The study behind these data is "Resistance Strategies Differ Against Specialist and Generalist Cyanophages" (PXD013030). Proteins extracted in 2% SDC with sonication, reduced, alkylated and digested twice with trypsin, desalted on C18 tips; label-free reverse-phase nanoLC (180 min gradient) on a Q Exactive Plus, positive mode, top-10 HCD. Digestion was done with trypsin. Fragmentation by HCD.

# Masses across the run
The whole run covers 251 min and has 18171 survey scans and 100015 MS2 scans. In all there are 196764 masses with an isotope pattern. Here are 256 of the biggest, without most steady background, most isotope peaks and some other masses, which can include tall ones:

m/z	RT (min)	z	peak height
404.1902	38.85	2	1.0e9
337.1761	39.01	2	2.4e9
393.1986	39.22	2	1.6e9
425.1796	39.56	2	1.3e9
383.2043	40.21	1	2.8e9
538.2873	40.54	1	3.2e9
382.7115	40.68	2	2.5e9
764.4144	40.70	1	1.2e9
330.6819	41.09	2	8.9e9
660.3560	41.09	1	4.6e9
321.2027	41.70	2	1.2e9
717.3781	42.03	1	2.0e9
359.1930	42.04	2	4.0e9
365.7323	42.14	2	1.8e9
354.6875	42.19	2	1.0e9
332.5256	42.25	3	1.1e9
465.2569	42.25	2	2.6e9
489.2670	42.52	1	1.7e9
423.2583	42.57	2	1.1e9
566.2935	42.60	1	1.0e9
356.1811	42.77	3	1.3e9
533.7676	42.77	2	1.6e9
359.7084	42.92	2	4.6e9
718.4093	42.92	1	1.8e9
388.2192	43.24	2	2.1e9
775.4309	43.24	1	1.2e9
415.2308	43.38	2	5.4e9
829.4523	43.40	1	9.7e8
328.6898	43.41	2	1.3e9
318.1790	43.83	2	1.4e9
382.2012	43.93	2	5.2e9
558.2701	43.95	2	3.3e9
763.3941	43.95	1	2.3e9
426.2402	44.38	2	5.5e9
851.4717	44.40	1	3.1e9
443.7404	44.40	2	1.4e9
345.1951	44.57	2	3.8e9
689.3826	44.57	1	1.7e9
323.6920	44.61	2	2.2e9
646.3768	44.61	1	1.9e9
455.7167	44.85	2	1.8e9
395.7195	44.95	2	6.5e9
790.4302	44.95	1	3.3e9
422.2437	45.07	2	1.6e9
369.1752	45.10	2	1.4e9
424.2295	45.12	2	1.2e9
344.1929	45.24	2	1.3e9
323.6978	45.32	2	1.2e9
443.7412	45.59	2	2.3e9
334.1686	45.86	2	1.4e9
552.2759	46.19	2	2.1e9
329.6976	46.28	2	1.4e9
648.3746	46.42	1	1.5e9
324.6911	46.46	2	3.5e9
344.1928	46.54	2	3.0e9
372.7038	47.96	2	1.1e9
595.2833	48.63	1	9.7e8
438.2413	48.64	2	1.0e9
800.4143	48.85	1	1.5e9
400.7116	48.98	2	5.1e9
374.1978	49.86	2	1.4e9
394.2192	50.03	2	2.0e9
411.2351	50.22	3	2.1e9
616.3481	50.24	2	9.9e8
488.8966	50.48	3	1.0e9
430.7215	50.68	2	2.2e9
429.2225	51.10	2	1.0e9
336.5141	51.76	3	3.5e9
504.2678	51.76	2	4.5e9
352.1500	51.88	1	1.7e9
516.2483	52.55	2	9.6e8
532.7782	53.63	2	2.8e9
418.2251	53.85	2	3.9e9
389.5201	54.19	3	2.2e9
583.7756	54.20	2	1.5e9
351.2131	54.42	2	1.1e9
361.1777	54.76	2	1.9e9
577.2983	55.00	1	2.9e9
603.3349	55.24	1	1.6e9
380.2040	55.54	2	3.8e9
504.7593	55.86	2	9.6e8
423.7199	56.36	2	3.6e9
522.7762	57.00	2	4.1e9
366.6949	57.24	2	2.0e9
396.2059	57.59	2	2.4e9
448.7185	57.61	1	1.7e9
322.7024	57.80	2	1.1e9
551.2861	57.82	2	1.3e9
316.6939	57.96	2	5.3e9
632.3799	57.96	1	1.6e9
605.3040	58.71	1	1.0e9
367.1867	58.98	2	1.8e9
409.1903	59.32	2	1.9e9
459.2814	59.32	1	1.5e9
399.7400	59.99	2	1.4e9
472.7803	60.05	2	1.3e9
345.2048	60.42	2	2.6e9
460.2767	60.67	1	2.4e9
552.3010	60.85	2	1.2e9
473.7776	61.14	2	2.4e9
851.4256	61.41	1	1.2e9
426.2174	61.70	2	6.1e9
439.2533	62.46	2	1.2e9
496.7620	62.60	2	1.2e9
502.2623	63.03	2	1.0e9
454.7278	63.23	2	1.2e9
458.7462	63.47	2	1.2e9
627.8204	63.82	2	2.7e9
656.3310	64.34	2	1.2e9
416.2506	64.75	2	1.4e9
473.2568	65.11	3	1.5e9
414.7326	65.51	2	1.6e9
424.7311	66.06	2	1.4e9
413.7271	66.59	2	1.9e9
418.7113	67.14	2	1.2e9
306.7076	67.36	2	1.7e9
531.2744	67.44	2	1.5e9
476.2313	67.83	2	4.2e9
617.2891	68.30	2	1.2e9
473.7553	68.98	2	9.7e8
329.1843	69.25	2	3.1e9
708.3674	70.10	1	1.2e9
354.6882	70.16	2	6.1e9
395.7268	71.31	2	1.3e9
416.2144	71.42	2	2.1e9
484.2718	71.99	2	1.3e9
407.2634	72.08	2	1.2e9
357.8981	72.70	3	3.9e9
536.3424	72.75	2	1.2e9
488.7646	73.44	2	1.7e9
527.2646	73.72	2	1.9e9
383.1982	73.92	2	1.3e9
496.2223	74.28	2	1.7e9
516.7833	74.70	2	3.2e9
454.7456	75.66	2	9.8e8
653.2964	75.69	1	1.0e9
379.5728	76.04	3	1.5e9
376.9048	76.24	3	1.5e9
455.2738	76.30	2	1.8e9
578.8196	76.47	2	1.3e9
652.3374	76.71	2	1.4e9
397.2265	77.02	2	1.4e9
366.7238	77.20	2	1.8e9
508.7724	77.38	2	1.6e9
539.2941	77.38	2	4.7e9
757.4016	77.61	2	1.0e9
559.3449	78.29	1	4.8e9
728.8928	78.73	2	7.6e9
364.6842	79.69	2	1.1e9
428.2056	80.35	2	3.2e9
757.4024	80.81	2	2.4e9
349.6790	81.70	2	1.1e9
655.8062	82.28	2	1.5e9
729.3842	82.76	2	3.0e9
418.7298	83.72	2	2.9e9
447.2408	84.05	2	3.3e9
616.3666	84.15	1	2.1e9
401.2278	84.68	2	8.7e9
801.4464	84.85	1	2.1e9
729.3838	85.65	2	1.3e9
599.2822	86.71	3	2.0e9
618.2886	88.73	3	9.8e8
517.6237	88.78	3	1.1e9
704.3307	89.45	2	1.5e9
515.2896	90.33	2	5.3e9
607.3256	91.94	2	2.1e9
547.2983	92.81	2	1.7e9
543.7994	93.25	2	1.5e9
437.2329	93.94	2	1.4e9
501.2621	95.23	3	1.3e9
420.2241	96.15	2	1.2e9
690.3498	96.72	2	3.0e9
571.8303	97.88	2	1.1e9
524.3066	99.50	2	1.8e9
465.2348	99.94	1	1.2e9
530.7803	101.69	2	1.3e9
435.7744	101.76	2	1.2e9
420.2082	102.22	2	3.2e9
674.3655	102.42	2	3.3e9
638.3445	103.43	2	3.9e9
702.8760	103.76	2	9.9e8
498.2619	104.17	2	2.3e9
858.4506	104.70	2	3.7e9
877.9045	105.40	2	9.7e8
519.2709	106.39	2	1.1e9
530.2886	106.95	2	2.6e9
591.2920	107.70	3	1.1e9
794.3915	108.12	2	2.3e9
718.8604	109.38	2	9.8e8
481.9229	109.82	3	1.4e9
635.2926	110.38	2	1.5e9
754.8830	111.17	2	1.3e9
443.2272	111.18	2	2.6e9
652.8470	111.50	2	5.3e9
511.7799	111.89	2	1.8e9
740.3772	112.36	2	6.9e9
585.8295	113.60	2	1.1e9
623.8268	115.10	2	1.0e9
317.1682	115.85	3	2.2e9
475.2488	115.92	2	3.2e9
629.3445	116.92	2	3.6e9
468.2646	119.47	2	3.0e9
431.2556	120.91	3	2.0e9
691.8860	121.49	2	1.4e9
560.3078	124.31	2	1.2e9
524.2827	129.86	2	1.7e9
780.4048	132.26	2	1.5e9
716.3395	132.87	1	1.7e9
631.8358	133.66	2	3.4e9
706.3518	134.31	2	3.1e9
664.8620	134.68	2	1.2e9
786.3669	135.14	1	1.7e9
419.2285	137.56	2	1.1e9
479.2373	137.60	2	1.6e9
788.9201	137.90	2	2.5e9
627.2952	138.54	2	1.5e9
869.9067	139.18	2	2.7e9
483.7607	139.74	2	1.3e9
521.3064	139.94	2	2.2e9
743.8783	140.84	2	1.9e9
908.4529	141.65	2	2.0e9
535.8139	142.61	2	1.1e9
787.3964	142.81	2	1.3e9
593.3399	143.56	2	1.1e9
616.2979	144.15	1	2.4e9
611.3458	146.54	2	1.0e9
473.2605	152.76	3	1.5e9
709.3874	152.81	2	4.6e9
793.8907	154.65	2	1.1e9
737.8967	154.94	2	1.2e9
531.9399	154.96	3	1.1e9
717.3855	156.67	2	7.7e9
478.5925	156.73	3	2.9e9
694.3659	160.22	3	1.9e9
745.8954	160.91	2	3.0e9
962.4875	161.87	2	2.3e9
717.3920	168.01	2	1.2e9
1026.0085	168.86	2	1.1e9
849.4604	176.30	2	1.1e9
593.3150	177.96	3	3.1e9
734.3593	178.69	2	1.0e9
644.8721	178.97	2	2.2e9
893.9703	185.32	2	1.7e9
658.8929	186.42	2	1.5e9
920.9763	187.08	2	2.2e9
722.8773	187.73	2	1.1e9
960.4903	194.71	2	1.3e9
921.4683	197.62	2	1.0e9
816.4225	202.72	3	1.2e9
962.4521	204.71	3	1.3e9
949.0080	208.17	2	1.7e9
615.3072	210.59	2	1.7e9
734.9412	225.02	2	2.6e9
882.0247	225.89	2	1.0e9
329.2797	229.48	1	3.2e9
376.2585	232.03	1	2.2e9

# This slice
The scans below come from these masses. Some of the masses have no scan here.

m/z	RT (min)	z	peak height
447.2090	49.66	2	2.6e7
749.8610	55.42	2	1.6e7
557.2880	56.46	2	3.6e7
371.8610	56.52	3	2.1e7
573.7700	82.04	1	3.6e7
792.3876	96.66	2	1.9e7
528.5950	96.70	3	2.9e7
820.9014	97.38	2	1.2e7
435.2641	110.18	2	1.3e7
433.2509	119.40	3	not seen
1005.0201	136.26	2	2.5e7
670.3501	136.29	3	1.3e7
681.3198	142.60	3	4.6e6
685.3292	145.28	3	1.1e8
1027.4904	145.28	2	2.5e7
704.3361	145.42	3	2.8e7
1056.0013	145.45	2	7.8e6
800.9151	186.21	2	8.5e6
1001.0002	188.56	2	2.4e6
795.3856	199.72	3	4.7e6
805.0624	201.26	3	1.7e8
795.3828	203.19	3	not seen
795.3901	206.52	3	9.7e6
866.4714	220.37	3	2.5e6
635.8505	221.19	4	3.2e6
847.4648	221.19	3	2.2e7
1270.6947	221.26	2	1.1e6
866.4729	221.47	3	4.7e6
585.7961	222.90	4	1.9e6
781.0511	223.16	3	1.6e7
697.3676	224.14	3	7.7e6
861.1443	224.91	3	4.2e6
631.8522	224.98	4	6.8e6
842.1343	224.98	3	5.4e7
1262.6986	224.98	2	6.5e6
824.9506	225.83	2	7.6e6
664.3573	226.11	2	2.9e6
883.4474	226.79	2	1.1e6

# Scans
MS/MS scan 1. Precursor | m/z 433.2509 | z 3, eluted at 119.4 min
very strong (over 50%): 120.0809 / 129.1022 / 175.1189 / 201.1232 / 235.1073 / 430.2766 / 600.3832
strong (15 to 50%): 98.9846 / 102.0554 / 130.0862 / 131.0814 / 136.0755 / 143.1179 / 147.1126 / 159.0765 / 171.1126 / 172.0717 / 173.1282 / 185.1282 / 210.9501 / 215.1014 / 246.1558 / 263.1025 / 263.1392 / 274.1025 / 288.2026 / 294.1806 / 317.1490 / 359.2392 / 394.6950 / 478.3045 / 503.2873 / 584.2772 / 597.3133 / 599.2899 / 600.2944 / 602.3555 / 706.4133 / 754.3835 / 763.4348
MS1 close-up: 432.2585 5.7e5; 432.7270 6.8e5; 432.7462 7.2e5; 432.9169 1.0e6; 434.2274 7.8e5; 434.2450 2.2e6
Interpretation: DRPGTGLGLALAR at M+1
Certainty: high
Competing matches: -
Labelled peaks:
y1+	175.1189
y2+	246.1558
y3+	359.2392
y4+	430.2766
y6+	600.3832
b6+	584.2772
b8+	754.3835

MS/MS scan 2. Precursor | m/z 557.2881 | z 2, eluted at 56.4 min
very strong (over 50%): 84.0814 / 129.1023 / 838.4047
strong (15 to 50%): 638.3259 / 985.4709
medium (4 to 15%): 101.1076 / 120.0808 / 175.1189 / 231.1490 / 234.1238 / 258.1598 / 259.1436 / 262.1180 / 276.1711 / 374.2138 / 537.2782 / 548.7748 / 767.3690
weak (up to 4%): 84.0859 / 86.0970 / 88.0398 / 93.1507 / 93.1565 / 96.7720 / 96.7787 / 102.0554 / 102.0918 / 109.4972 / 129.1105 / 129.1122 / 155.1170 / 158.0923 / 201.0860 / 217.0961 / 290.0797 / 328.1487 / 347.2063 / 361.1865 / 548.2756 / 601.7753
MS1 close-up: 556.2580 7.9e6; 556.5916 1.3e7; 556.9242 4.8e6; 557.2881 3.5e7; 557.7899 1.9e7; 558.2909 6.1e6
Interpretation: KFAETYAQR
Certainty: high
Competing matches: -
Labelled peaks:
y1+	175.1189
y3+	374.2138
y4+	537.2782
y5+	638.3259
y6+	767.3690
y7+	838.4047
y8+	985.4709
b2+	276.1711
b3+	347.2063
y1-NH3+	158.0923
b2-H2O+	258.1598
b2-NH3+	259.1436
a1+	101.1076
p-NH3++	548.7748
internal AE	201.0860
imm. K-NH3	84.0814
imm. E	102.0554
imm. F	120.0808
imm. R	129.1122

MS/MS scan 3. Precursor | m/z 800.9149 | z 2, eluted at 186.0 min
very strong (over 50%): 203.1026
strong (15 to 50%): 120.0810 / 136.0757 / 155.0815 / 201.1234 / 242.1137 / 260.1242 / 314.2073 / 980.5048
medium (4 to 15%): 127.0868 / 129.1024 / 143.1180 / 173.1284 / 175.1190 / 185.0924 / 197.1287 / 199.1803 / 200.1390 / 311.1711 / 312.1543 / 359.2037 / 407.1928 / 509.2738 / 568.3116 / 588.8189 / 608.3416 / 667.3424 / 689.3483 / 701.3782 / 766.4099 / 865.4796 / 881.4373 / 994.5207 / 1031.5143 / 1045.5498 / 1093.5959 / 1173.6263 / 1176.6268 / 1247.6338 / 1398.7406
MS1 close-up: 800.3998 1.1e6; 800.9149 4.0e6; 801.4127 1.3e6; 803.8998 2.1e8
Interpretation: VPTPNVSAVDLTFGPS
Certainty: high
Competing matches: -
Labelled peaks:
y2+	203.1026
y3+	260.1242
y4+	407.1928
b2+	197.1287
b5+	509.2738
b6+	608.3416
b8+	766.4099
b9+	865.4796
b10+	980.5048
b11+	1093.5959
b14+	1398.7406
y2-H2O+	185.0924
y3-H2O+	242.1137
b12-H2O+	1176.6268
internal GP-CO	127.0868
internal GP	155.0815
internal PNV	311.1711
internal PNVSAV	568.3116
imm. F	120.0810

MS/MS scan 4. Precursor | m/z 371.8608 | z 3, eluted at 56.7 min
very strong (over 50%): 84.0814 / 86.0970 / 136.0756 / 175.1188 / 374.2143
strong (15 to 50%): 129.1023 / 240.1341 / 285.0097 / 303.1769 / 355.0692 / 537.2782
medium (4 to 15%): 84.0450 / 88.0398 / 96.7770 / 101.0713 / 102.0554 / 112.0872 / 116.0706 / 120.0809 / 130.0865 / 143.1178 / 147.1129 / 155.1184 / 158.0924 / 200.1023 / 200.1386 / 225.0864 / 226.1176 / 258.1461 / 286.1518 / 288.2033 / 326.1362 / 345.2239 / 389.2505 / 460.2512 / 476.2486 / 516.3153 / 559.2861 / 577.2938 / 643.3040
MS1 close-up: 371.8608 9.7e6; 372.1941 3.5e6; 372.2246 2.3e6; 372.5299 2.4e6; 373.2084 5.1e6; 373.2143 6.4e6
The same neutral mass as scan 2, in a different charge state and at about the same time. Shared peaks include scan 2's y1+, y3+ and y4+.
Interpretation: KFAETYAQR
Certainty: high
Competing matches: -
Labelled peaks:
y1+	175.1188
y2+	303.1769
y3+	374.2143
y4+	537.2782
b4+	476.2486
b5+	577.2938
y1-NH3+	158.0924
y2-NH3+	286.1518
b5-H2O+	559.2861
internal AQ	200.1023
imm. E-H2O	84.0450
imm. K-NH3	84.0814
imm. Q	101.0713
imm. E	102.0554
imm. R-NH3	112.0872
imm. F	120.0809
imm. Y	136.0756

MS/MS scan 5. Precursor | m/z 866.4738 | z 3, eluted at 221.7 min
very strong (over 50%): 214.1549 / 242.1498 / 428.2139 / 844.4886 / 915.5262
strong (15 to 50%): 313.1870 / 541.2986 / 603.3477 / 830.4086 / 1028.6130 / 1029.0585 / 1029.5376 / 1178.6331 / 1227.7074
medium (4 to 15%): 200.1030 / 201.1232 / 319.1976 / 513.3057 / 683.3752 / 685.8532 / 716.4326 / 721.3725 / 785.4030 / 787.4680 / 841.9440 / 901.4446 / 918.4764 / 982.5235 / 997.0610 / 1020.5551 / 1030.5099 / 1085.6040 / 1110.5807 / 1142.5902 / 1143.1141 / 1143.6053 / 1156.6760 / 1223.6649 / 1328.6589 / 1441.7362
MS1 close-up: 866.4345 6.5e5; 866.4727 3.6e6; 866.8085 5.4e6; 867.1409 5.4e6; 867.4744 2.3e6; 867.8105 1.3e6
Interpretation: [+57.0215]-AIADLPSKEQLM[+15.9949]AQIAGAINAVATK
Certainty: low
Competing matches: -
Labelled peaks:
y3+	319.1976
y6+	603.3477
y7+	716.4326
y8+	787.4680
y9+	844.4886
y10+	915.5262
y11+	1028.6130
y12+	1156.6760
y13+	1227.7074
y20++	1029.0585
y21++	1085.6040
y22++	1143.1141
y23++	1178.6331
b2+	242.1498
b3+	313.1870
b4+	428.2139
b5+	541.2986
b9+	982.5235
b10+	1110.5807
b11+	1223.6649
b12++	685.8532
b13+	1441.7362
b13++	721.3725
b14++	785.4030
b15++	841.9440
y4-NH3++	201.1232
y20-CH4SO++	997.0610
a2+	214.1549
a5+	513.3057
internal AQ	200.1030
internal PSKEQL	683.3752

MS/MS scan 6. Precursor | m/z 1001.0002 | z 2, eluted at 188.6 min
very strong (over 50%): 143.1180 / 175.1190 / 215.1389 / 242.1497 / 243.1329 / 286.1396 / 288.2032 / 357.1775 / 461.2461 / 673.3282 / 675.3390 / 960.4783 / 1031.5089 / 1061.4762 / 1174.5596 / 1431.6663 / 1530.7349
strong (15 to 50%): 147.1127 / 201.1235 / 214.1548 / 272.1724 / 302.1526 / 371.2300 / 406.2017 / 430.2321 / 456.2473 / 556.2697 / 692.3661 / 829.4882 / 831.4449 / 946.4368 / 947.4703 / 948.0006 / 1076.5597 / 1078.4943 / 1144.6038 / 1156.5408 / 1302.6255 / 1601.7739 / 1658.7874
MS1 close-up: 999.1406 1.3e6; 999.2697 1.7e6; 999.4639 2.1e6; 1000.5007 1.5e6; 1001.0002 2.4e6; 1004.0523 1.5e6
Interpretation: LN[+0.9840]GIAVEQLDDDELADLR at M+1
Certainty: fairly high
Competing matches: -
Labelled peaks:
y1+	175.1190
y2+	288.2032
y8+	946.4368
y9+	1061.4762
y10+	1174.5596
y11+	1302.6255
y12+	1431.6663
y13+	1530.7349
y14+	1601.7739
b3+	286.1396
y10-H2O+	1156.5408
a2+	201.1235
internal GIA	242.1497
internal VEQ	357.1775

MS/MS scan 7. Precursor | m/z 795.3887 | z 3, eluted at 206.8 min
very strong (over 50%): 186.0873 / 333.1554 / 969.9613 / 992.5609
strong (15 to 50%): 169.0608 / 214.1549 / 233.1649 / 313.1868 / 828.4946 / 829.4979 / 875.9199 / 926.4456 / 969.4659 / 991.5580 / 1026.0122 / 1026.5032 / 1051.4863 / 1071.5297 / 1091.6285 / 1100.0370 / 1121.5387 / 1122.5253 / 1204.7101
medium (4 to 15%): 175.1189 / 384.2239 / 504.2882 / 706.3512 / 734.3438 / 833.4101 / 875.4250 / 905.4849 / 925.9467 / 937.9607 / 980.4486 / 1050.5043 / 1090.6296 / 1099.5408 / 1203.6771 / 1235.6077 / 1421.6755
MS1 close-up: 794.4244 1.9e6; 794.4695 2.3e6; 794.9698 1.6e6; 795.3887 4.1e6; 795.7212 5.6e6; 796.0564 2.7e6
Interpretation: GQFISTSEIDALAAM[+15.9949]VS[+27.9949]DSNKR
Certainty: medium
Competing matches: -
Labelled peaks:
y1+	175.1189
y4+	504.2882
y6+	734.3438
y7+	833.4101
y8+	980.4486
y9+	1051.4863
y10+	1122.5253
y11+	1235.6077
y13+	1421.6755
y16++	875.9199
y17++	926.4456
y18++	969.9613
y19++	1026.5032
y20++	1100.0370
b2+	186.0873
b3+	333.1554
y18-CH4SO++	937.9607
b2-NH3+	169.0608

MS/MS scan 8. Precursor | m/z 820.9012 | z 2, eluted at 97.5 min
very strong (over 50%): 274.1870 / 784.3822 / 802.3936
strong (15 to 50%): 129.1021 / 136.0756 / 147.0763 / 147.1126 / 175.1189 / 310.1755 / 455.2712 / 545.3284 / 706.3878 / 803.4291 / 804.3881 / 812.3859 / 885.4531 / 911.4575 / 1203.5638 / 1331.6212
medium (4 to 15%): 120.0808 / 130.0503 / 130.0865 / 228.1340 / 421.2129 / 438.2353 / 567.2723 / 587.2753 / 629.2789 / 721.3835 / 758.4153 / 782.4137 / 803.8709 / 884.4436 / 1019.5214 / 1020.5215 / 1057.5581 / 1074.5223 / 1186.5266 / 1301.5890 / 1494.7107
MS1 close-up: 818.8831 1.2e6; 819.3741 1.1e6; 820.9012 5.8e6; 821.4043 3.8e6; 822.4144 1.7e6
Interpretation: [+57.0215]-RAGIPTEEYEQYK
Certainty: low
Competing matches: -
Labelled peaks:
y1+	147.1126
y2+	310.1755
y3+	438.2353
y4+	567.2723
y9+	1186.5266
b4+	455.2712
b7+	782.4137
b8+	911.4575
b9+	1074.5223
b10+	1203.5638
b11+	1331.6212
y1-H2O+	129.1021
y1-NH3+	130.0865
p-NH3++	812.3859
imm. Y	136.0756

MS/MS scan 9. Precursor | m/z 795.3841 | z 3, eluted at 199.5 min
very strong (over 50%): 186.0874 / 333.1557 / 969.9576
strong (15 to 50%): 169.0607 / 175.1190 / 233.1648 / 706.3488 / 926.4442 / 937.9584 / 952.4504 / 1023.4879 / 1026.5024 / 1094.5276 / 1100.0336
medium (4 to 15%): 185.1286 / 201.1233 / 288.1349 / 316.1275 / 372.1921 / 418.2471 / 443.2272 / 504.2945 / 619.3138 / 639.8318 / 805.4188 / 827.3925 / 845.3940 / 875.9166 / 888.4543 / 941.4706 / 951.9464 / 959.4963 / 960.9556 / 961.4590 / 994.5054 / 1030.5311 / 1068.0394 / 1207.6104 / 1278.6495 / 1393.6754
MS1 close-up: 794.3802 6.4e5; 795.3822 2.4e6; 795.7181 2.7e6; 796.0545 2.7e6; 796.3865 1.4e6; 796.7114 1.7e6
Interpretation: GQFISTS[+27.9949]EIDALAAM[+15.9949]VSDSNKR
Certainty: fairly high
Competing matches: -
Labelled peaks:
y1+	175.1190
y4+	504.2945
y5+	619.3138
y6+	706.3488
y7+	805.4188
y8+	952.4504
y9+	1023.4879
y10+	1094.5276
y11+	1207.6104
y12+	1278.6495
y12++	639.8318
y13+	1393.6754
y16++	875.9166
y17++	926.4442
y18++	969.9576
y19++	1026.5024
y20++	1100.0336
b2+	186.0874
b3+	333.1557
y8-CH4SO+	888.4543
y9-CH4SO+	959.4963
y10-CH4SO+	1030.5311
y18-CH4SO++	937.9584
y18-H2O++	960.9556
y19-CH4SO++	994.5054
y20-CH4SO++	1068.0394
b2-NH3+	169.0607
b3-NH3+	316.1275
internal AL	185.1286
internal IS	201.1233
y18-H2O++ M+1	961.4590

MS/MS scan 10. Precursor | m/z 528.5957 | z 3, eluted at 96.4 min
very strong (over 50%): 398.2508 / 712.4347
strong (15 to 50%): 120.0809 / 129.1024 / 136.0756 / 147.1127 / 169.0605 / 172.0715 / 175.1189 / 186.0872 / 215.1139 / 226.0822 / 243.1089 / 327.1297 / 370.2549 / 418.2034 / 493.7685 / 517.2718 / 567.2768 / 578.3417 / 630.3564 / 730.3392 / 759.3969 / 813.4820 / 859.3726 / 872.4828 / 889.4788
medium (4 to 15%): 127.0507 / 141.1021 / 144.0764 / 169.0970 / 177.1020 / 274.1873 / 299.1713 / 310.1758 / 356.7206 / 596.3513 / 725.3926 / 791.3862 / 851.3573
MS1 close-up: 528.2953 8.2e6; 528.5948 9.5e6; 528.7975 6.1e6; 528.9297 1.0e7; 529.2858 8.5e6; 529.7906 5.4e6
Interpretation: RAGIPTEEYEQYK
Certainty: high
Competing matches: -
Labelled peaks:
y1+	147.1127
y2+	310.1758
y4+	567.2768
y5+	730.3392
b4+	398.2508
b6+	596.3513
b7+	725.3926
y1-H2O+	129.1024
b6-H2O+	578.3417
a4+	370.2549
imm. Y	136.0756

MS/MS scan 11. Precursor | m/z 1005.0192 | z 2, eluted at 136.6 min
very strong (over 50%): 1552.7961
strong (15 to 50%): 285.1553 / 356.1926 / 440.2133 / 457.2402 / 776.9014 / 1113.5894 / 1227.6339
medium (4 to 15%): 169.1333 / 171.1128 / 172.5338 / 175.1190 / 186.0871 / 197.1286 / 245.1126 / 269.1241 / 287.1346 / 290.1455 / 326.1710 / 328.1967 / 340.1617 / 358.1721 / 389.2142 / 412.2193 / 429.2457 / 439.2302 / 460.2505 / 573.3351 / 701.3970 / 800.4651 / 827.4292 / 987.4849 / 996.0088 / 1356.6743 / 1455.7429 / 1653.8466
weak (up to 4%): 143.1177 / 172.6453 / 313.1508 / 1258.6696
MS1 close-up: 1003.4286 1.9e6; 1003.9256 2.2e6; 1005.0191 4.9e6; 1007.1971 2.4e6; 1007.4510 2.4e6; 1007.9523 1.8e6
Interpretation: AVNATPVENPSEVQLAVDR
Certainty: high
Competing matches: -
Labelled peaks:
y1+	175.1190
y2+	290.1455
y3+	389.2142
y4+	460.2505
y5+	573.3351
y6+	701.3970
y7+	800.4651
y10+	1113.5894
y11+	1227.6339
y12+	1356.6743
y13+	1455.7429
y14+	1552.7961
y14++	776.9014
y15+	1653.8466
y15++	827.4292
b2+	171.1128
b3+	285.1553
b4+	356.1926
b5+	457.2402
b5-H2O+	439.2302
b5-NH3+	440.2133
a2+	143.1177
a4+	328.1967
a5+	429.2457
p-H2O++	996.0088
internal PV-CO	169.1333
internal NA	186.0871
internal PV	197.1286
internal NAT-H2O	269.1241
internal NAT	287.1346
internal PVE	326.1710

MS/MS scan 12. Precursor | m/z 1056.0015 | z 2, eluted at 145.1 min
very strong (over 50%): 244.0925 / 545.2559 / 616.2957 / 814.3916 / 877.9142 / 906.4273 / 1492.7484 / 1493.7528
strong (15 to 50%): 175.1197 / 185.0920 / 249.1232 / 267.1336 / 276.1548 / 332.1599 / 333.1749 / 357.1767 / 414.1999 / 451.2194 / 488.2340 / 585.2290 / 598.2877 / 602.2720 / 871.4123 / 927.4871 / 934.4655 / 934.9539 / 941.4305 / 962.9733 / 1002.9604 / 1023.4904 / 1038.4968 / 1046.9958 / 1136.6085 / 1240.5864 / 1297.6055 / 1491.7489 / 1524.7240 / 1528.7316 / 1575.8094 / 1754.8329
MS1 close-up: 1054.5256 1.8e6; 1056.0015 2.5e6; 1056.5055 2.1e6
Interpretation: unknown

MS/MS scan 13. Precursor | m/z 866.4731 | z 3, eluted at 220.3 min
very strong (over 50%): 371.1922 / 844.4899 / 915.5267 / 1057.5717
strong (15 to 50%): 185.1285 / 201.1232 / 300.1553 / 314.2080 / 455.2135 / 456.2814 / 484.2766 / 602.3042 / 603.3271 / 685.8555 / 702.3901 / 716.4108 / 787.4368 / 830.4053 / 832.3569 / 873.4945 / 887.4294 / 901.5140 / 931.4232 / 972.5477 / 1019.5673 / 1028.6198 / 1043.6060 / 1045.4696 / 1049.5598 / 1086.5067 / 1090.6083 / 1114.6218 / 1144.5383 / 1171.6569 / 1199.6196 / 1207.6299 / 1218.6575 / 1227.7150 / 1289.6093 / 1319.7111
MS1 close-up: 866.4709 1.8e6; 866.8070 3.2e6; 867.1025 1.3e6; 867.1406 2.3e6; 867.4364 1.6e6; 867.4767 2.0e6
Interpretation: AIADLPSK[+57.0215]EQLM[+15.9949]AQIAGAINAVATK
Certainty: very low
Competing matches: AIADLPSKE[+57.0215]QLM[+15.9949]AQIAGAINAVATK (very low)
Localization is not certain.
Labelled peaks (first sequence):
y9+	844.4899
y10+	915.5267
y11+	1028.6198
y13+	1227.7150
y20++	1057.5717
b2+	185.1285
b4+	371.1922
b5+	484.2766
b12++	685.8555
y4-NH3++	201.1232
b11-H2O++	603.3271
a5+	456.2814
internal IAD	300.1553

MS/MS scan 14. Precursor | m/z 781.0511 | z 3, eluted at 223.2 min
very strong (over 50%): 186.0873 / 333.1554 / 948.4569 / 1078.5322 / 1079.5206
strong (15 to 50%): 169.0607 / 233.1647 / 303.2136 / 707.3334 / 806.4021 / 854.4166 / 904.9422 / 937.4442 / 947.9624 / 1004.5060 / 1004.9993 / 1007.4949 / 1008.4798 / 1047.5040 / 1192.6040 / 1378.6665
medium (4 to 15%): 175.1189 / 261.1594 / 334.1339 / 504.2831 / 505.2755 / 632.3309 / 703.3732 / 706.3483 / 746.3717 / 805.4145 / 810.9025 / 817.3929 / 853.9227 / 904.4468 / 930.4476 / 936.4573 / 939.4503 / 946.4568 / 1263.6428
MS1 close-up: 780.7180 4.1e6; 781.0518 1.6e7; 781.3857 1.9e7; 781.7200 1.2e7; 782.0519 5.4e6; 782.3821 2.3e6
Compared with scan 9, the neutral mass is about 43.00 Da lighter. Recurring here: that scan's b2+, b3+ and y1+. Moved by the same mass, divided by the ion's charge: that scan's y16++ to 854.4166, y17++ to 904.9422, y18++ to 948.4569, y19++ to 1004.9993, y20++ to 1078.5322.
Interpretation: GQFISTSEIDALAAMVSDSN[+0.9840]KR
Certainty: high
Competing matches: -
Labelled peaks:
y1+	175.1189
y2+	303.2136
y4+	505.2755
y6+	707.3334
y7+	806.4021
y8+	937.4442
y9+	1008.4798
y10+	1079.5206
y11+	1192.6040
y12+	1263.6428
y12++	632.3309
y13+	1378.6665
y14++	746.3717
y15++	810.9025
y16++	854.4166
y17++	904.9422
y18++	948.4569
y19++	1004.9993
y20++	1078.5322
b2+	186.0873
b3+	333.1554
y18-H2O++	939.4503
b2-NH3+	169.0607
b9-NH3+	946.4568
internal FI-CO	233.1647
internal FI	261.1594

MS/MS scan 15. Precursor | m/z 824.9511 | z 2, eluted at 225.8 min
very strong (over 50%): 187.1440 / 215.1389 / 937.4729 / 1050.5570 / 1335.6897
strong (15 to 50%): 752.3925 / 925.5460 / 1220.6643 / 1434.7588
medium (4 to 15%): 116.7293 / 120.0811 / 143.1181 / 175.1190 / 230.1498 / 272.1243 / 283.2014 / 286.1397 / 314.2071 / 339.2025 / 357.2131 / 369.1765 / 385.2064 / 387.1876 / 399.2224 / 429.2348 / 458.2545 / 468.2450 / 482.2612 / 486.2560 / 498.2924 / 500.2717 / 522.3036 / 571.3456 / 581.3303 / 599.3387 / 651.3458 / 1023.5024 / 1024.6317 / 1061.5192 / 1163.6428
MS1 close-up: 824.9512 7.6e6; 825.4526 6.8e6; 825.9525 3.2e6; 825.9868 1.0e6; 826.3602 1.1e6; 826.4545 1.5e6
Interpretation: TLVDGIINATESFLR
Certainty: high
Competing matches: -
Labelled peaks:
y1+	175.1190
y4+	522.3036
y5+	651.3458
y6+	752.3925
y8+	937.4729
y9+	1050.5570
y10+	1163.6428
y11+	1220.6643
y12+	1335.6897
y13+	1434.7588
b2+	215.1389
b3+	314.2071
b4+	429.2348
b5+	486.2560
b6+	599.3387
b5-H2O+	468.2450
b6-H2O+	581.3303
a2+	187.1440
a6+	571.3456
internal VDG	272.1243
internal DGI	286.1397
internal LVDG	385.2064
internal DGII	399.2224
imm. F	120.0811

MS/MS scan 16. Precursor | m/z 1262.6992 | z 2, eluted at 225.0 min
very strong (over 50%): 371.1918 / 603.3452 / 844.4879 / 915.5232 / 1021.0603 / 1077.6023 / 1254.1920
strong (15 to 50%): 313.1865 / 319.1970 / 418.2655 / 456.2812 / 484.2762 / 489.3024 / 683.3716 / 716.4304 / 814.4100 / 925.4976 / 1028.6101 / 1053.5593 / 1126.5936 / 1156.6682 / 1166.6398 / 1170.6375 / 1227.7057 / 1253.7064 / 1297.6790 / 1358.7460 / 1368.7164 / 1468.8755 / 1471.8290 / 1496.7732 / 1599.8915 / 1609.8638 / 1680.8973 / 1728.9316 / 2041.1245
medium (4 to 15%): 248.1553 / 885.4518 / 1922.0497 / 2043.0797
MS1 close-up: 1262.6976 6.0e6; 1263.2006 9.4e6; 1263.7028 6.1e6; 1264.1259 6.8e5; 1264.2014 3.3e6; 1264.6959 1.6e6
Interpretation: AIADLPSKEQLMAQIAGAINAVATK
Certainty: high
Competing matches: -
Labelled peaks:
y3+	319.1970
y4+	418.2655
y5+	489.3024
y6+	603.3452
y7+	716.4304
y9+	844.4879
y10+	915.5232
y11+	1028.6101
y12+	1156.6682
y13+	1227.7057
y14+	1358.7460
y15+	1471.8290
y16+	1599.8915
y17+	1728.9316
y20+	2041.1245
y20++	1021.0603
y21++	1077.6023
y23++	1170.6375
b4+	371.1918
b5+	484.2762
b9+	925.4976
b10+	1053.5593
b11+	1166.6398
b12+	1297.6790
b13+	1368.7164
b14+	1496.7732
b15+	1609.8638
b16+	1680.8973
b19+	1922.0497
y22-NH3++	1126.5936
a5+	456.2812
internal PSK	313.1865
internal PSKEQL	683.3716

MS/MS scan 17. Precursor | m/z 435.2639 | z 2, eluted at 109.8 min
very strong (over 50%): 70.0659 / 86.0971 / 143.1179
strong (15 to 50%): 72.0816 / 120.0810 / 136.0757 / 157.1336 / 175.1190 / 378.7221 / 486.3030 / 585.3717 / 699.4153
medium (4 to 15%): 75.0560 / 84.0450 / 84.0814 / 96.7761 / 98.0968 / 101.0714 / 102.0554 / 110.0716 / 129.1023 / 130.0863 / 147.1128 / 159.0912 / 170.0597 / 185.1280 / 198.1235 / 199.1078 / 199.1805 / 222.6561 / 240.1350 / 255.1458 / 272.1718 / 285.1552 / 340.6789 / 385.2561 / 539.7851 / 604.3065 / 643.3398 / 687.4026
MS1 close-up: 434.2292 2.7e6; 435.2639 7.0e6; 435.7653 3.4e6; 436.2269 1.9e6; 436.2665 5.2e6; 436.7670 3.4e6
Interpretation: [+57.0215]-INVTLPR
Certainty: medium
Competing matches: -
Labelled peaks:
y1+	175.1190
y2+	272.1718
y3+	385.2561
y4+	486.3030
y5+	585.3717
y6+	699.4153
b2+	285.1552
y2-NH3+	255.1458
a1+	143.1179
imm. P	70.0659
imm. V	72.0816
imm. L/I	86.0971

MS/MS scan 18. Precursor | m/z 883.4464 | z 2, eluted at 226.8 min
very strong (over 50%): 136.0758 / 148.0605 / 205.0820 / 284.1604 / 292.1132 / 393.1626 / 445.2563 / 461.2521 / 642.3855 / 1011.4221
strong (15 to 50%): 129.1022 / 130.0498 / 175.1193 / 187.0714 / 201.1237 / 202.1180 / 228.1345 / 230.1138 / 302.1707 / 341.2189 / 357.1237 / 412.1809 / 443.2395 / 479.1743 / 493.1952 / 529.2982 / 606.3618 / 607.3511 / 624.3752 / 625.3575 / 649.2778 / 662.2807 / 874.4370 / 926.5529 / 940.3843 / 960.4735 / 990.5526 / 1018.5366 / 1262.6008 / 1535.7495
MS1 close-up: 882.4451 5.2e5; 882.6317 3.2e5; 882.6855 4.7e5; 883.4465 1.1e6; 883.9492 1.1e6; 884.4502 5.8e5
Interpretation: STLLNLLAGLDDFTSGE
Certainty: high
Competing matches: -
Labelled peaks:
y1+	148.0605
y2+	205.0820
y3+	292.1132
y4+	393.1626
y9+	940.3843
y10+	1011.4221
b3+	302.1707
b5+	529.2982
b6+	642.3855
y1-H2O+	130.0498
y2-H2O+	187.0714
b3-H2O+	284.1604
b6-H2O+	624.3752
b6-NH3+	625.3575
p-H2O++	874.4370
internal LN	228.1345
internal LLN	341.2189
internal DDFT	479.1743

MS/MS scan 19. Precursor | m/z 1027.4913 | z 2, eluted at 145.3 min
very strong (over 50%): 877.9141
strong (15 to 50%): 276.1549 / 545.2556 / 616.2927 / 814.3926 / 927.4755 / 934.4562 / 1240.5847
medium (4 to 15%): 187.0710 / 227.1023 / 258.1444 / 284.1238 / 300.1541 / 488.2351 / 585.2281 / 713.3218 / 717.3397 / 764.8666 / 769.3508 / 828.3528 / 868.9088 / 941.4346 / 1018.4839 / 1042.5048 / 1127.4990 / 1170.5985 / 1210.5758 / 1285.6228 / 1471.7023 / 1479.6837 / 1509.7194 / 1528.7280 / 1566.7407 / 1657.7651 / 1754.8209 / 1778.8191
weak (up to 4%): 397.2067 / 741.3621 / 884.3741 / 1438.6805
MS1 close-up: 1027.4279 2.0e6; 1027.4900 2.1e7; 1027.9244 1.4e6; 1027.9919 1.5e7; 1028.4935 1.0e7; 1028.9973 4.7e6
Interpretation: GELPEGWDKDLPTAGPDEK
Certainty: high
Competing matches: -
Labelled peaks:
y2+	276.1549
y4+	488.2351
y5+	545.2556
y6+	616.2927
y7+	717.3397
y8+	814.3926
y9+	927.4755
y10+	1042.5048
y11+	1170.5985
y12+	1285.6228
y13+	1471.7023
y14+	1528.7280
y14++	764.8666
y15+	1657.7651
y16+	1754.8209
y16++	877.9141
y17++	934.4562
b2+	187.0710
b3+	300.1541
b4+	397.2067
b7+	769.3508
b8+	884.3741
b10+	1127.4990
b11+	1240.5847
b13+	1438.6805
b14+	1509.7194
b15+	1566.7407
b17+	1778.8191
y2-H2O+	258.1444
y16-H2O++	868.9088
p-H2O++	1018.4839
internal PE	227.1023
internal PEG	284.1238
internal PEGWD	585.2281
internal PEGWDK	713.3218

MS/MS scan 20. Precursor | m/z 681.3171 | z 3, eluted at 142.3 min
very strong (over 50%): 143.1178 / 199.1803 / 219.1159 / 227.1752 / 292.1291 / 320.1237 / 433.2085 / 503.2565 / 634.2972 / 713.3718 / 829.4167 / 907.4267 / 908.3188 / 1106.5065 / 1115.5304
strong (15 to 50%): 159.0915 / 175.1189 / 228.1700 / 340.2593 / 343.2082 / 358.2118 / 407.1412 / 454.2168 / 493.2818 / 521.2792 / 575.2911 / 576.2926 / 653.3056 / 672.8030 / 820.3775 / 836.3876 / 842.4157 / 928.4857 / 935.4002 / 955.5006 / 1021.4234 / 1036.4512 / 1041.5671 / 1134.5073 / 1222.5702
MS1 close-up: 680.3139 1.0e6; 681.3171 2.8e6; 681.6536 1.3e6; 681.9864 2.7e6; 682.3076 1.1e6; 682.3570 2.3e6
Interpretation: [+57.0215]-IGEVHDGAAVTDWMAQER
Certainty: very low
Competing matches: IGEVH[+57.0215]DGAAVTDWMAQER (very low)
Localization is not certain.
Labelled peaks (first sequence):
y1+	175.1189
y4+	503.2565
y5+	634.2972
y6+	820.3775
y7+	935.4002
y8+	1036.4512
b8+	836.3876
b9+	907.4267
b9++	454.2168
b12+	1222.5702
b5-H2O+	575.2911
a1+	143.1178
imm. W	159.0915

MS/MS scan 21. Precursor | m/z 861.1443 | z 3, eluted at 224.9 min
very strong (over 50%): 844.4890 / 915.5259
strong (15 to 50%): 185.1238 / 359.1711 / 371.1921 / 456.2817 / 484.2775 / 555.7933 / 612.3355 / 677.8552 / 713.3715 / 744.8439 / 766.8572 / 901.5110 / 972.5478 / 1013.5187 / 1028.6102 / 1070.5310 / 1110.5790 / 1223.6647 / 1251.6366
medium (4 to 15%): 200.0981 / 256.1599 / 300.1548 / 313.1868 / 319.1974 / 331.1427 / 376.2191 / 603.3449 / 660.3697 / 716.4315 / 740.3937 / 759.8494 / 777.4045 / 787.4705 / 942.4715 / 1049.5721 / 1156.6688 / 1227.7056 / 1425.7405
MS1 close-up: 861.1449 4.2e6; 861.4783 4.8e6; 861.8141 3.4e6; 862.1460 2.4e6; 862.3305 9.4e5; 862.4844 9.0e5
Interpretation: AIADLPSK[+57.0215]EQLMAQIAGAINAVATK
Certainty: low
Competing matches: AIADLPSKE[+57.0215]QLMAQIAGAINAVATK (very low)
Localization is not certain.
Labelled peaks (first sequence):
y3+	319.1974
y6+	603.3449
y7+	716.4315
y8+	787.4705
y9+	844.4890
y10+	915.5259
y11+	1028.6102
y12+	1156.6688
y13+	1227.7056
y20++	1049.5721
b4+	371.1921
b5+	484.2775
b10+	1110.5790
b10++	555.7933
b11+	1223.6647
b11++	612.3355
b12++	677.8552
b13+	1425.7405
b13++	713.3715
b14++	777.4045
a5+	456.2817
internal IAD	300.1548
internal AQI	313.1868
internal MAQ	331.1427
internal PSK[+57.0215]EQL	740.3937

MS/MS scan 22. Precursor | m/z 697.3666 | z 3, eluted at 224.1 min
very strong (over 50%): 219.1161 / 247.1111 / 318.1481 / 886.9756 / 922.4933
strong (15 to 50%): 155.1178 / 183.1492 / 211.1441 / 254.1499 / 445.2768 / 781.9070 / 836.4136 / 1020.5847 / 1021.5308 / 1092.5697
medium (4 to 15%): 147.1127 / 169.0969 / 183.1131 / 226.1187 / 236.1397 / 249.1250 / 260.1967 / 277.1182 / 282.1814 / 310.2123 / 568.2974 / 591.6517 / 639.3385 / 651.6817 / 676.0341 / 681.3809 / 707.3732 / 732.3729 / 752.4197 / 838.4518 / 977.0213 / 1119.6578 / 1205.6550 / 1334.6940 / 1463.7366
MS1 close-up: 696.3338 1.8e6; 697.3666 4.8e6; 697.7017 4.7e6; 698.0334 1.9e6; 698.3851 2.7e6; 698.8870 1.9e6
Interpretation: M[+15.9949]VAPIVEEIAK[+57.0215]EFDGQIK
Certainty: medium
Competing matches: -
Labelled peaks:
y1+	147.1127
y2+	260.1967
y4+	445.2768
y6+	707.3732
y7+	836.4136
y8+	1021.5308
y9+	1092.5697
y10+	1205.6550
y11+	1334.6940
y12+	1463.7366
y12++	732.3729
y13++	781.9070
y14++	838.4518
y15++	886.9756
y15+++	591.6517
y16++	922.4933
b2+	247.1111
b3+	318.1481
b2-CH4SO+	183.1131
b3-CH4SO+	254.1499
a2+	219.1161
p-CH4SO+++	676.0341
internal AP	169.0969
internal PI-CO	183.1492
internal PI	211.1441
internal EF-CO	249.1250
internal EF	277.1182
internal API	282.1814
internal PIV	310.2123
internal PIVEE	568.2974
internal PIVEEI	681.3809

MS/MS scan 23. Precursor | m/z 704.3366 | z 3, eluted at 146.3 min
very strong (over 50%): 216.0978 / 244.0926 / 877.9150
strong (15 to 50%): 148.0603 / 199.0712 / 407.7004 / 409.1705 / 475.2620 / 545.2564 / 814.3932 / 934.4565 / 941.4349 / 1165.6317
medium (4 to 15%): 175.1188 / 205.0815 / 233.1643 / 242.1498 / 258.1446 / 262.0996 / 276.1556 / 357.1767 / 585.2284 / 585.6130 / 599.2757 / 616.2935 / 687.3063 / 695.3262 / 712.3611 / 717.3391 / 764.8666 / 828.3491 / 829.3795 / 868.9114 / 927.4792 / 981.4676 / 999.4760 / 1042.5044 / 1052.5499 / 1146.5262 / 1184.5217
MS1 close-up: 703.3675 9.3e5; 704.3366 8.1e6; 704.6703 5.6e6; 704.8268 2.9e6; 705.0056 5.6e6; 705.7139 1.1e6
Against scan 19, this peptide measures about 57.02 Da heavier. Shared peaks include scan 19's y6+, y7+, y8+, y9+, y10+, y14++, y16++ and y17++. Shifted by that mass: that scan's b2+ to 244.0926, b3+ to 357.1767, b10+ to 1184.5217.
Interpretation: [+57.0215]-GELPEGWDKDLPTAGPDEK
Certainty: medium
Competing matches: GE[+57.0215]LPEGWDKDLPTAGPDEK (very low)
Localization is not certain.
Labelled peaks (first sequence):
y2+	276.1556
y5+	545.2564
y6+	616.2935
y7+	717.3391
y8+	814.3932
y8++	407.7004
y9+	927.4792
y10+	1042.5044
y14++	764.8666
y16++	877.9150
y16+++	585.6130
y17++	934.4565
b2+	244.0926
b3+	357.1767
b10+	1184.5217
y2-H2O+	258.1446
y16-H2O++	868.9114
a2+	216.0978
internal PEGWD	585.2284

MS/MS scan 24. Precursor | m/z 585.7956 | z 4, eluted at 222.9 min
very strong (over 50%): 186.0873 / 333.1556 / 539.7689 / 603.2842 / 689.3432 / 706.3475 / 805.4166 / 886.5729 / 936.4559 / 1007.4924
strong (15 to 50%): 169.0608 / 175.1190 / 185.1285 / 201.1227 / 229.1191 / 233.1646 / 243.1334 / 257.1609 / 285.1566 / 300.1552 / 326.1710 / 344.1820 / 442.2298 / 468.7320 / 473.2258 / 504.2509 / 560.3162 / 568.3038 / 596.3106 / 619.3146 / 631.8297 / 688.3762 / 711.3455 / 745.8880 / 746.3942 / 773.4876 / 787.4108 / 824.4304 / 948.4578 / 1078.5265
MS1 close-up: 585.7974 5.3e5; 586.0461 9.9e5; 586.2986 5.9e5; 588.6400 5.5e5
Compared with scan 14, the neutral mass is about 0.98 Da lighter. The peaks in common include scan 14's b2+, b3+ and y1+. Shifted by that mass, divided by the ion's charge: scan 14's y6+ to 706.3475, y7+ to 805.4166, y8+ to 936.4559, y9+ to 1007.4924, y12++ to 631.8297.
Interpretation: GQFISTSEIDALAAMVSDSNKR
Certainty: high
Competing matches: -
Labelled peaks:
y1+	175.1190
y5+	619.3146
y6+	706.3475
y7+	805.4166
y8+	936.4559
y8++	468.7320
y9+	1007.4924
y9++	504.2509
y10++	539.7689
y11++	596.3106
y12++	631.8297
y13++	689.3432
y14++	745.8880
b2+	186.0873
b3+	333.1556
y7-H2O+	787.4108
b2-NH3+	169.0608
internal AL	185.1285
internal IS	201.1227
internal ID	229.1191
internal EI	243.1334
internal IDA	300.1552
y14++ M+1	746.3942

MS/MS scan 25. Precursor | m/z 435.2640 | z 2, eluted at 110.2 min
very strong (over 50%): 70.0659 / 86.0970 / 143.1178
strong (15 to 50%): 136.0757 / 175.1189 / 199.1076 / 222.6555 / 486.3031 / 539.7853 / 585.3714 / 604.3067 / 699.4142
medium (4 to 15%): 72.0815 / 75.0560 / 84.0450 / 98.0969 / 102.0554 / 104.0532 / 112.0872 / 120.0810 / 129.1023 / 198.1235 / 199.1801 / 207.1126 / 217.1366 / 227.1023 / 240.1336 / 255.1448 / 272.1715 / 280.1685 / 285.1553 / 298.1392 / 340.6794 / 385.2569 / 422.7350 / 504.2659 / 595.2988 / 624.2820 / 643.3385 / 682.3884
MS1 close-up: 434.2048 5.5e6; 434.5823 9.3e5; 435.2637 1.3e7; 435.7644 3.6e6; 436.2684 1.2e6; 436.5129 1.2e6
Interpretation: [+57.0215]-INVTLPR
Certainty: fairly high
Competing matches: -
Labelled peaks:
y1+	175.1189
y2+	272.1715
y3+	385.2569
y4+	486.3031
y5+	585.3714
y6+	699.4142
b2+	285.1553
y2-NH3+	255.1448
y6-NH3+	682.3884
a1+	143.1178
imm. P	70.0659
imm. V	72.0815
imm. L/I	86.0970
imm. R-NH3	112.0872

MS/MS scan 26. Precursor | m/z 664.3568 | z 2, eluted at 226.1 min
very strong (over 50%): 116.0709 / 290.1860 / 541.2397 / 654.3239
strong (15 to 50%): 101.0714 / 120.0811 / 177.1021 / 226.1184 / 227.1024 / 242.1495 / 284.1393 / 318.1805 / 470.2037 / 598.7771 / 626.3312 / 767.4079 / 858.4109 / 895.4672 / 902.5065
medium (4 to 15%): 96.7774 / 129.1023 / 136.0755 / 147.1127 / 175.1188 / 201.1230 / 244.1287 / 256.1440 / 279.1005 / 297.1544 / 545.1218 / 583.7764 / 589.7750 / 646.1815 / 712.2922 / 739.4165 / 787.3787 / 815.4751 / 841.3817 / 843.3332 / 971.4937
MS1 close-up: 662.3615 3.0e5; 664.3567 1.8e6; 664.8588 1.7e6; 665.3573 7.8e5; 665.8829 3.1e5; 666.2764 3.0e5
Interpretation: [+57.0215]-FLPWGEALLQP
Certainty: medium
Competing matches: -
Labelled peaks:
y1+	116.0709
y2+	244.1287
b2+	318.1805
b6+	787.3787
b7+	858.4109
b8+	971.4937
y2-H2O+	226.1184
y2-NH3+	227.1024
y8-H2O+	895.4672
a1+	177.1021
a2+	290.1860
internal LQ	242.1495
internal PW-CO	256.1440
internal PW	284.1393
internal PWGE	470.2037
internal PWGEA	541.2397
internal PWGEAL	654.3239
imm. Q	101.0714
imm. F	120.0811

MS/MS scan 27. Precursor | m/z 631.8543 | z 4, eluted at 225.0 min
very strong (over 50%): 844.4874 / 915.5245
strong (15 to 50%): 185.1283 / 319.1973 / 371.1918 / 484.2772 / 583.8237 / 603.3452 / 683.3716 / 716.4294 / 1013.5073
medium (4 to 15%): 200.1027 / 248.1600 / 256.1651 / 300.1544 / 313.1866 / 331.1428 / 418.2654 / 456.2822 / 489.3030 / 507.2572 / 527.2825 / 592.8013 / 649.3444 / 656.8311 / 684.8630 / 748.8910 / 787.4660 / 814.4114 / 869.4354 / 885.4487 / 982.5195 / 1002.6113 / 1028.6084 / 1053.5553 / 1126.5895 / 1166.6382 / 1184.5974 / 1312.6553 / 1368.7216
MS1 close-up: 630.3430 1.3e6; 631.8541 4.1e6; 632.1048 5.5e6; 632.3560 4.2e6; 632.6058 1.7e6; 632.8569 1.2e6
The same neutral mass as scan 16, at another charge and at about the same time. The peaks in common include scan 16's y3+, y4+, y5+, y6+, y7+, y9+, y10+ and y11+.
Interpretation: AIADLPSKEQLMAQIAGAINAVATK
Certainty: fairly high
Competing matches: -
Labelled peaks:
y2+	248.1600
y3+	319.1973
y4+	418.2654
y5+	489.3030
y6+	603.3452
y7+	716.4294
y8+	787.4660
y9+	844.4874
y10+	915.5245
y11+	1028.6084
b2+	185.1283
b3+	256.1651
b4+	371.1918
b5+	484.2772
b10+	1053.5553
b10++	527.2825
b11+	1166.6382
b11++	583.8237
b12++	649.3444
b13+	1368.7216
b13++	684.8630
b14++	748.8910
y22-NH3++	1126.5895
a5+	456.2822
internal AQ	200.1027
internal IAD	300.1544
internal PSK	313.1866
internal MAQ	331.1428
internal PSKEQL	683.3716

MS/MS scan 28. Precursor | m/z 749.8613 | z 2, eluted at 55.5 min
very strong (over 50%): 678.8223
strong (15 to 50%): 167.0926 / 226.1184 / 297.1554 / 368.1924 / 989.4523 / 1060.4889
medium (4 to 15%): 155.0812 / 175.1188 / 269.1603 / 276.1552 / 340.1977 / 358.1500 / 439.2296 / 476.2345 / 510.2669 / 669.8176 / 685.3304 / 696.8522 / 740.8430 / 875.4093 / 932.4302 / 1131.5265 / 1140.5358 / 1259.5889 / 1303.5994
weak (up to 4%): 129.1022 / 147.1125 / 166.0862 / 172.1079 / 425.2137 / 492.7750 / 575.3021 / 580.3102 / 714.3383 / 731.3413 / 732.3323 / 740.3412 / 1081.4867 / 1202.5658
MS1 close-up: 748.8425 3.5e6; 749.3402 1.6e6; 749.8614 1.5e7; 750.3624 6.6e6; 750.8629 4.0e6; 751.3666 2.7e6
Interpretation: AAPGAAAGGGGGEVAEEK
Certainty: high
Competing matches: -
Labelled peaks:
y1+	147.1125
y2+	276.1552
y4+	476.2345
y5+	575.3021
y9+	875.4093
y10+	932.4302
y11+	989.4523
y12+	1060.4889
y13+	1131.5265
y14+	1202.5658
y15+	1259.5889
y16++	678.8223
y17++	714.3383
b4+	297.1554
b5+	368.1924
b6+	439.2296
b7+	510.2669
y1-H2O+	129.1022
y16-H2O++	669.8176
a4+	269.1603
a5+	340.1977
internal PG	155.0812
internal APG	226.1184
internal PGAAAG	425.2137

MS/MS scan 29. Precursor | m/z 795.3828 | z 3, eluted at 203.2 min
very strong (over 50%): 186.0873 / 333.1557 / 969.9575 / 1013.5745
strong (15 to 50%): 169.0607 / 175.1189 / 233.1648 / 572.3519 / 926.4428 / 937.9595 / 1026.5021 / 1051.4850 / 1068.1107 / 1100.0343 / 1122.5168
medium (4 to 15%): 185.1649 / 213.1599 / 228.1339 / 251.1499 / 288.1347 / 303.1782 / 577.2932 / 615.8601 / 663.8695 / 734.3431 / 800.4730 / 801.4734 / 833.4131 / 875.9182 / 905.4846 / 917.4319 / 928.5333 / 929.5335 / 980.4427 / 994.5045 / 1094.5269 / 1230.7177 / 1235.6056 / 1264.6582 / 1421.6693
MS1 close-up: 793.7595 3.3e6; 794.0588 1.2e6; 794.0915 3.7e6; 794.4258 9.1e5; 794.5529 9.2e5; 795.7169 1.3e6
Interpretation: GQFISTSEIDALAAM[+15.9949]VSDS[+27.9949]NKR
Certainty: low
Competing matches: GQFISTSEIDALAAM[+15.9949]VS[+27.9949]DSNKR (low)
Localization is not certain.
Labelled peaks (first sequence):
y1+	175.1189
y6+	734.3431
y7+	833.4131
y8+	980.4427
y9+	1051.4850
y10+	1122.5168
y11+	1235.6056
y13+	1421.6693
y16++	875.9182
y17++	926.4428
y18++	969.9575
y19++	1026.5021
y20++	1100.0343
b2+	186.0873
b3+	333.1557
y17-H2O++	917.4319
y18-CH4SO++	937.9595
y19-CH4SO++	994.5045
b2-NH3+	169.0607

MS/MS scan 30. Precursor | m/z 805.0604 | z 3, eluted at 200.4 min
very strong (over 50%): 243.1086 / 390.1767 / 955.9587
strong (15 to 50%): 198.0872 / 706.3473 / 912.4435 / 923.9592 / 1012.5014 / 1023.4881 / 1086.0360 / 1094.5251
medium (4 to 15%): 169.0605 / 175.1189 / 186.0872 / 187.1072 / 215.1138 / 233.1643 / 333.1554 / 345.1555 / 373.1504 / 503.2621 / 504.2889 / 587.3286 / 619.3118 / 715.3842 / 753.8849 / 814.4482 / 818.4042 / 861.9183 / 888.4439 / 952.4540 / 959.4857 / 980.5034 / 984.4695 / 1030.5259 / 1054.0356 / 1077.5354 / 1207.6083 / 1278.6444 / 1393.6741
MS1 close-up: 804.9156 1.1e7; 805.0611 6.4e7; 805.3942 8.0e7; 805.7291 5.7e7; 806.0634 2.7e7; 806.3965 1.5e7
Compared with scan 9, this peptide measures about 29.03 Da heavier. Recurring here: scan 9's y5+, y6+, y8+, y9+, y10+, y11+, y12+ and y13+.
Interpretation: [+57.0215]-GQFISTSEIDALAAM[+15.9949]VSDSNKR
Certainty: medium
Competing matches: -
Labelled peaks:
y1+	175.1189
y4+	504.2889
y5+	619.3118
y6+	706.3473
y8+	952.4540
y9+	1023.4881
y10+	1094.5251
y11+	1207.6083
y12+	1278.6444
y13+	1393.6741
y14++	753.8849
y15++	818.4042
y16++	861.9183
y17++	912.4435
y18++	955.9587
y19++	1012.5014
y20++	1086.0360
b2+	243.1086
b3+	390.1767
b4+	503.2621
y9-CH4SO+	959.4857
y10-CH4SO+	1030.5259
y18-CH4SO++	923.9592
y19-CH4SO++	980.5034
y20-CH4SO++	1054.0356
b3-NH3+	373.1504
a2+	215.1138
internal VS	187.1072

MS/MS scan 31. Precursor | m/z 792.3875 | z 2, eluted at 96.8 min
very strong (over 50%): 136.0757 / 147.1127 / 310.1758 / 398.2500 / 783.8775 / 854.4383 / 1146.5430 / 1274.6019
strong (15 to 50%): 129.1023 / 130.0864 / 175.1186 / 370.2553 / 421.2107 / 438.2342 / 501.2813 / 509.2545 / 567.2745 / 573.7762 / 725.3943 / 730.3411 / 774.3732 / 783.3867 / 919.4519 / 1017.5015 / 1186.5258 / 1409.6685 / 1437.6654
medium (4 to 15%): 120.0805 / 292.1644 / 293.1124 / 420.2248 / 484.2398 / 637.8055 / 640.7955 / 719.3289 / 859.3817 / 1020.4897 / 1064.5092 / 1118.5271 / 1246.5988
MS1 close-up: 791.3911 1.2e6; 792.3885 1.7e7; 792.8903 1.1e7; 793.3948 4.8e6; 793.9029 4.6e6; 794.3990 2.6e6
The same neutral mass as scan 10, at another charge and at about the same time. Shared peaks include that scan's b4+, b7+, y1+, y2+, y4+ and y5+.
Interpretation: RAGIPTEEYEQYK
Certainty: high
Competing matches: -
Labelled peaks:
y1+	147.1127
y2+	310.1758
y3+	438.2342
y4+	567.2745
y5+	730.3411
y6+	859.3817
y9+	1186.5258
b4+	398.2500
b7+	725.3943
b8+	854.4383
b9+	1017.5015
b9++	509.2545
b10+	1146.5430
b10++	573.7762
b11+	1274.6019
b11++	637.8055
b12+	1437.6654
b12++	719.3289
y1-H2O+	129.1023
y1-NH3+	130.0864
y2-H2O+	292.1644
y3-H2O+	420.2248
y3-NH3+	421.2107
y12-H2O+	1409.6685
a4+	370.2553
a11+	1246.5988
p-H2O++	783.3867
p-NH3++	783.8775
internal EY	293.1124
imm. Y	136.0757

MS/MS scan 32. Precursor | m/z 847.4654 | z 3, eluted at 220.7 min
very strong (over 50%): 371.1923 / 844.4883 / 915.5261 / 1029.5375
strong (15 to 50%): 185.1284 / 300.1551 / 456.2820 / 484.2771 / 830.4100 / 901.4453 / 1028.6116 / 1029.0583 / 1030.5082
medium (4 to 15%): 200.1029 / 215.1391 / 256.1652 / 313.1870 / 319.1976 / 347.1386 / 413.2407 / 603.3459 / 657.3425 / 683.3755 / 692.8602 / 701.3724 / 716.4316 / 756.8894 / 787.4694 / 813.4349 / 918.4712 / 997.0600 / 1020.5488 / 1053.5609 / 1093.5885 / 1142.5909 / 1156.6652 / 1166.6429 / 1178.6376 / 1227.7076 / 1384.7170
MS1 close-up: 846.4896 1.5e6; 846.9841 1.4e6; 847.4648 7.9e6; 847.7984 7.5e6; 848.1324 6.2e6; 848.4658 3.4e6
Against scan 27, this peptide measures about 15.99 Da heavier. The peaks in common include scan 27's b11+, y3+, y6+, y7+, y8+, y9+, y10+ and y11+. Moved by the same mass, divided by the ion's charge: scan 27's b12++ to 657.3425, b13+ to 1384.7170, b13++ to 692.8602, b14++ to 756.8894.
Interpretation: AIADLPSKEQLM[+15.9949]AQIAGAINAVATK
Certainty: high
Competing matches: -
Labelled peaks:
y3+	319.1976
y6+	603.3459
y7+	716.4316
y8+	787.4694
y9+	844.4883
y10+	915.5261
y11+	1028.6116
y12+	1156.6652
y13+	1227.7076
y20++	1029.0583
y23++	1178.6376
b2+	185.1284
b3+	256.1652
b4+	371.1923
b5+	484.2771
b10+	1053.5609
b11+	1166.6429
b12++	657.3425
b13+	1384.7170
b13++	692.8602
b14++	756.8894
b15++	813.4349
y20-CH4SO++	997.0600
y20-NH3++	1020.5488
a5+	456.2820
internal AQ	200.1029
internal IAD	300.1551
internal PSK	313.1870
internal M[+15.9949]AQ	347.1386
internal IADL	413.2407
internal PSKEQL	683.3755

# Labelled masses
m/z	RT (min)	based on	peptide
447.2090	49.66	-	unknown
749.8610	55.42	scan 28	AAPGAAAGGGGGEVAEEK
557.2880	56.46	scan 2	KFAETYAQR
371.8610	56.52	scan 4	KFAETYAQR
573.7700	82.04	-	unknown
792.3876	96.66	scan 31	RAGIPTEEYEQYK
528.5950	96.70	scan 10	RAGIPTEEYEQYK
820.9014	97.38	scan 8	[+57.0215]-RAGIPTEEYEQYK (only a guess)
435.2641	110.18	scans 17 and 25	[+57.0215]-INVTLPR
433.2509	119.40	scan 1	DRPGTGLGLALAR at M+1
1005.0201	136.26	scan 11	AVNATPVENPSEVQLAVDR
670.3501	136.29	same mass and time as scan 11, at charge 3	AVNATPVENPSEVQLAVDR
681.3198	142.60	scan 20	[+57.0215]-IGEVHDGAAVTDWMAQER (only a guess)
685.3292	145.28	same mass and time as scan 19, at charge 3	GELPEGWDKDLPTAGPDEK
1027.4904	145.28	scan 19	GELPEGWDKDLPTAGPDEK
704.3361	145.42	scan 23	[+57.0215]-GELPEGWDKDLPTAGPDEK (uncertain)
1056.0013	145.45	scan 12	unknown
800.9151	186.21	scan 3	VPTPNVSAVDLTFGPS
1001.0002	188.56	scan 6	LN[+0.9840]GIAVEQLDDDELADLR at M+1
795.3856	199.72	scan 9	GQFISTS[+27.9949]EIDALAAM[+15.9949]VSDSNKR
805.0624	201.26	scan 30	[+57.0215]-GQFISTSEIDALAAM[+15.9949]VSDSNKR (uncertain)
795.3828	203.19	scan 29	GQFISTSEIDALAAM[+15.9949]VSDS[+27.9949]NKR (site uncertain)
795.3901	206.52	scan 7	GQFISTSEIDALAAM[+15.9949]VS[+27.9949]DSNKR (uncertain)
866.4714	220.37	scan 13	AIADLPSK[+57.0215]EQLM[+15.9949]AQIAGAINAVATK (only a guess)
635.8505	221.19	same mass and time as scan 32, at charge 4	AIADLPSKEQLM[+15.9949]AQIAGAINAVATK
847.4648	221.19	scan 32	AIADLPSKEQLM[+15.9949]AQIAGAINAVATK
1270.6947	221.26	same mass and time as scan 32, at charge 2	AIADLPSKEQLM[+15.9949]AQIAGAINAVATK
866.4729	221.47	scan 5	[+57.0215]-AIADLPSKEQLM[+15.9949]AQIAGAINAVATK (uncertain)
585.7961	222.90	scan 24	GQFISTSEIDALAAMVSDSNKR
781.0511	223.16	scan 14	GQFISTSEIDALAAMVSDSN[+0.9840]KR
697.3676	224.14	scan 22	M[+15.9949]VAPIVEEIAK[+57.0215]EFDGQIK (uncertain)
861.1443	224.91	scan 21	AIADLPSK[+57.0215]EQLMAQIAGAINAVATK (only a guess)
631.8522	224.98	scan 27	AIADLPSKEQLMAQIAGAINAVATK
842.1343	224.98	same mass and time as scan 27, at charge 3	AIADLPSKEQLMAQIAGAINAVATK
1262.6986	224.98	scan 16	AIADLPSKEQLMAQIAGAINAVATK
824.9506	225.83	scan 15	TLVDGIINATESFLR
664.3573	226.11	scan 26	[+57.0215]-FLPWGEALLQP (uncertain)
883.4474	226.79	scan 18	STLLNLLAGLDDFTSGE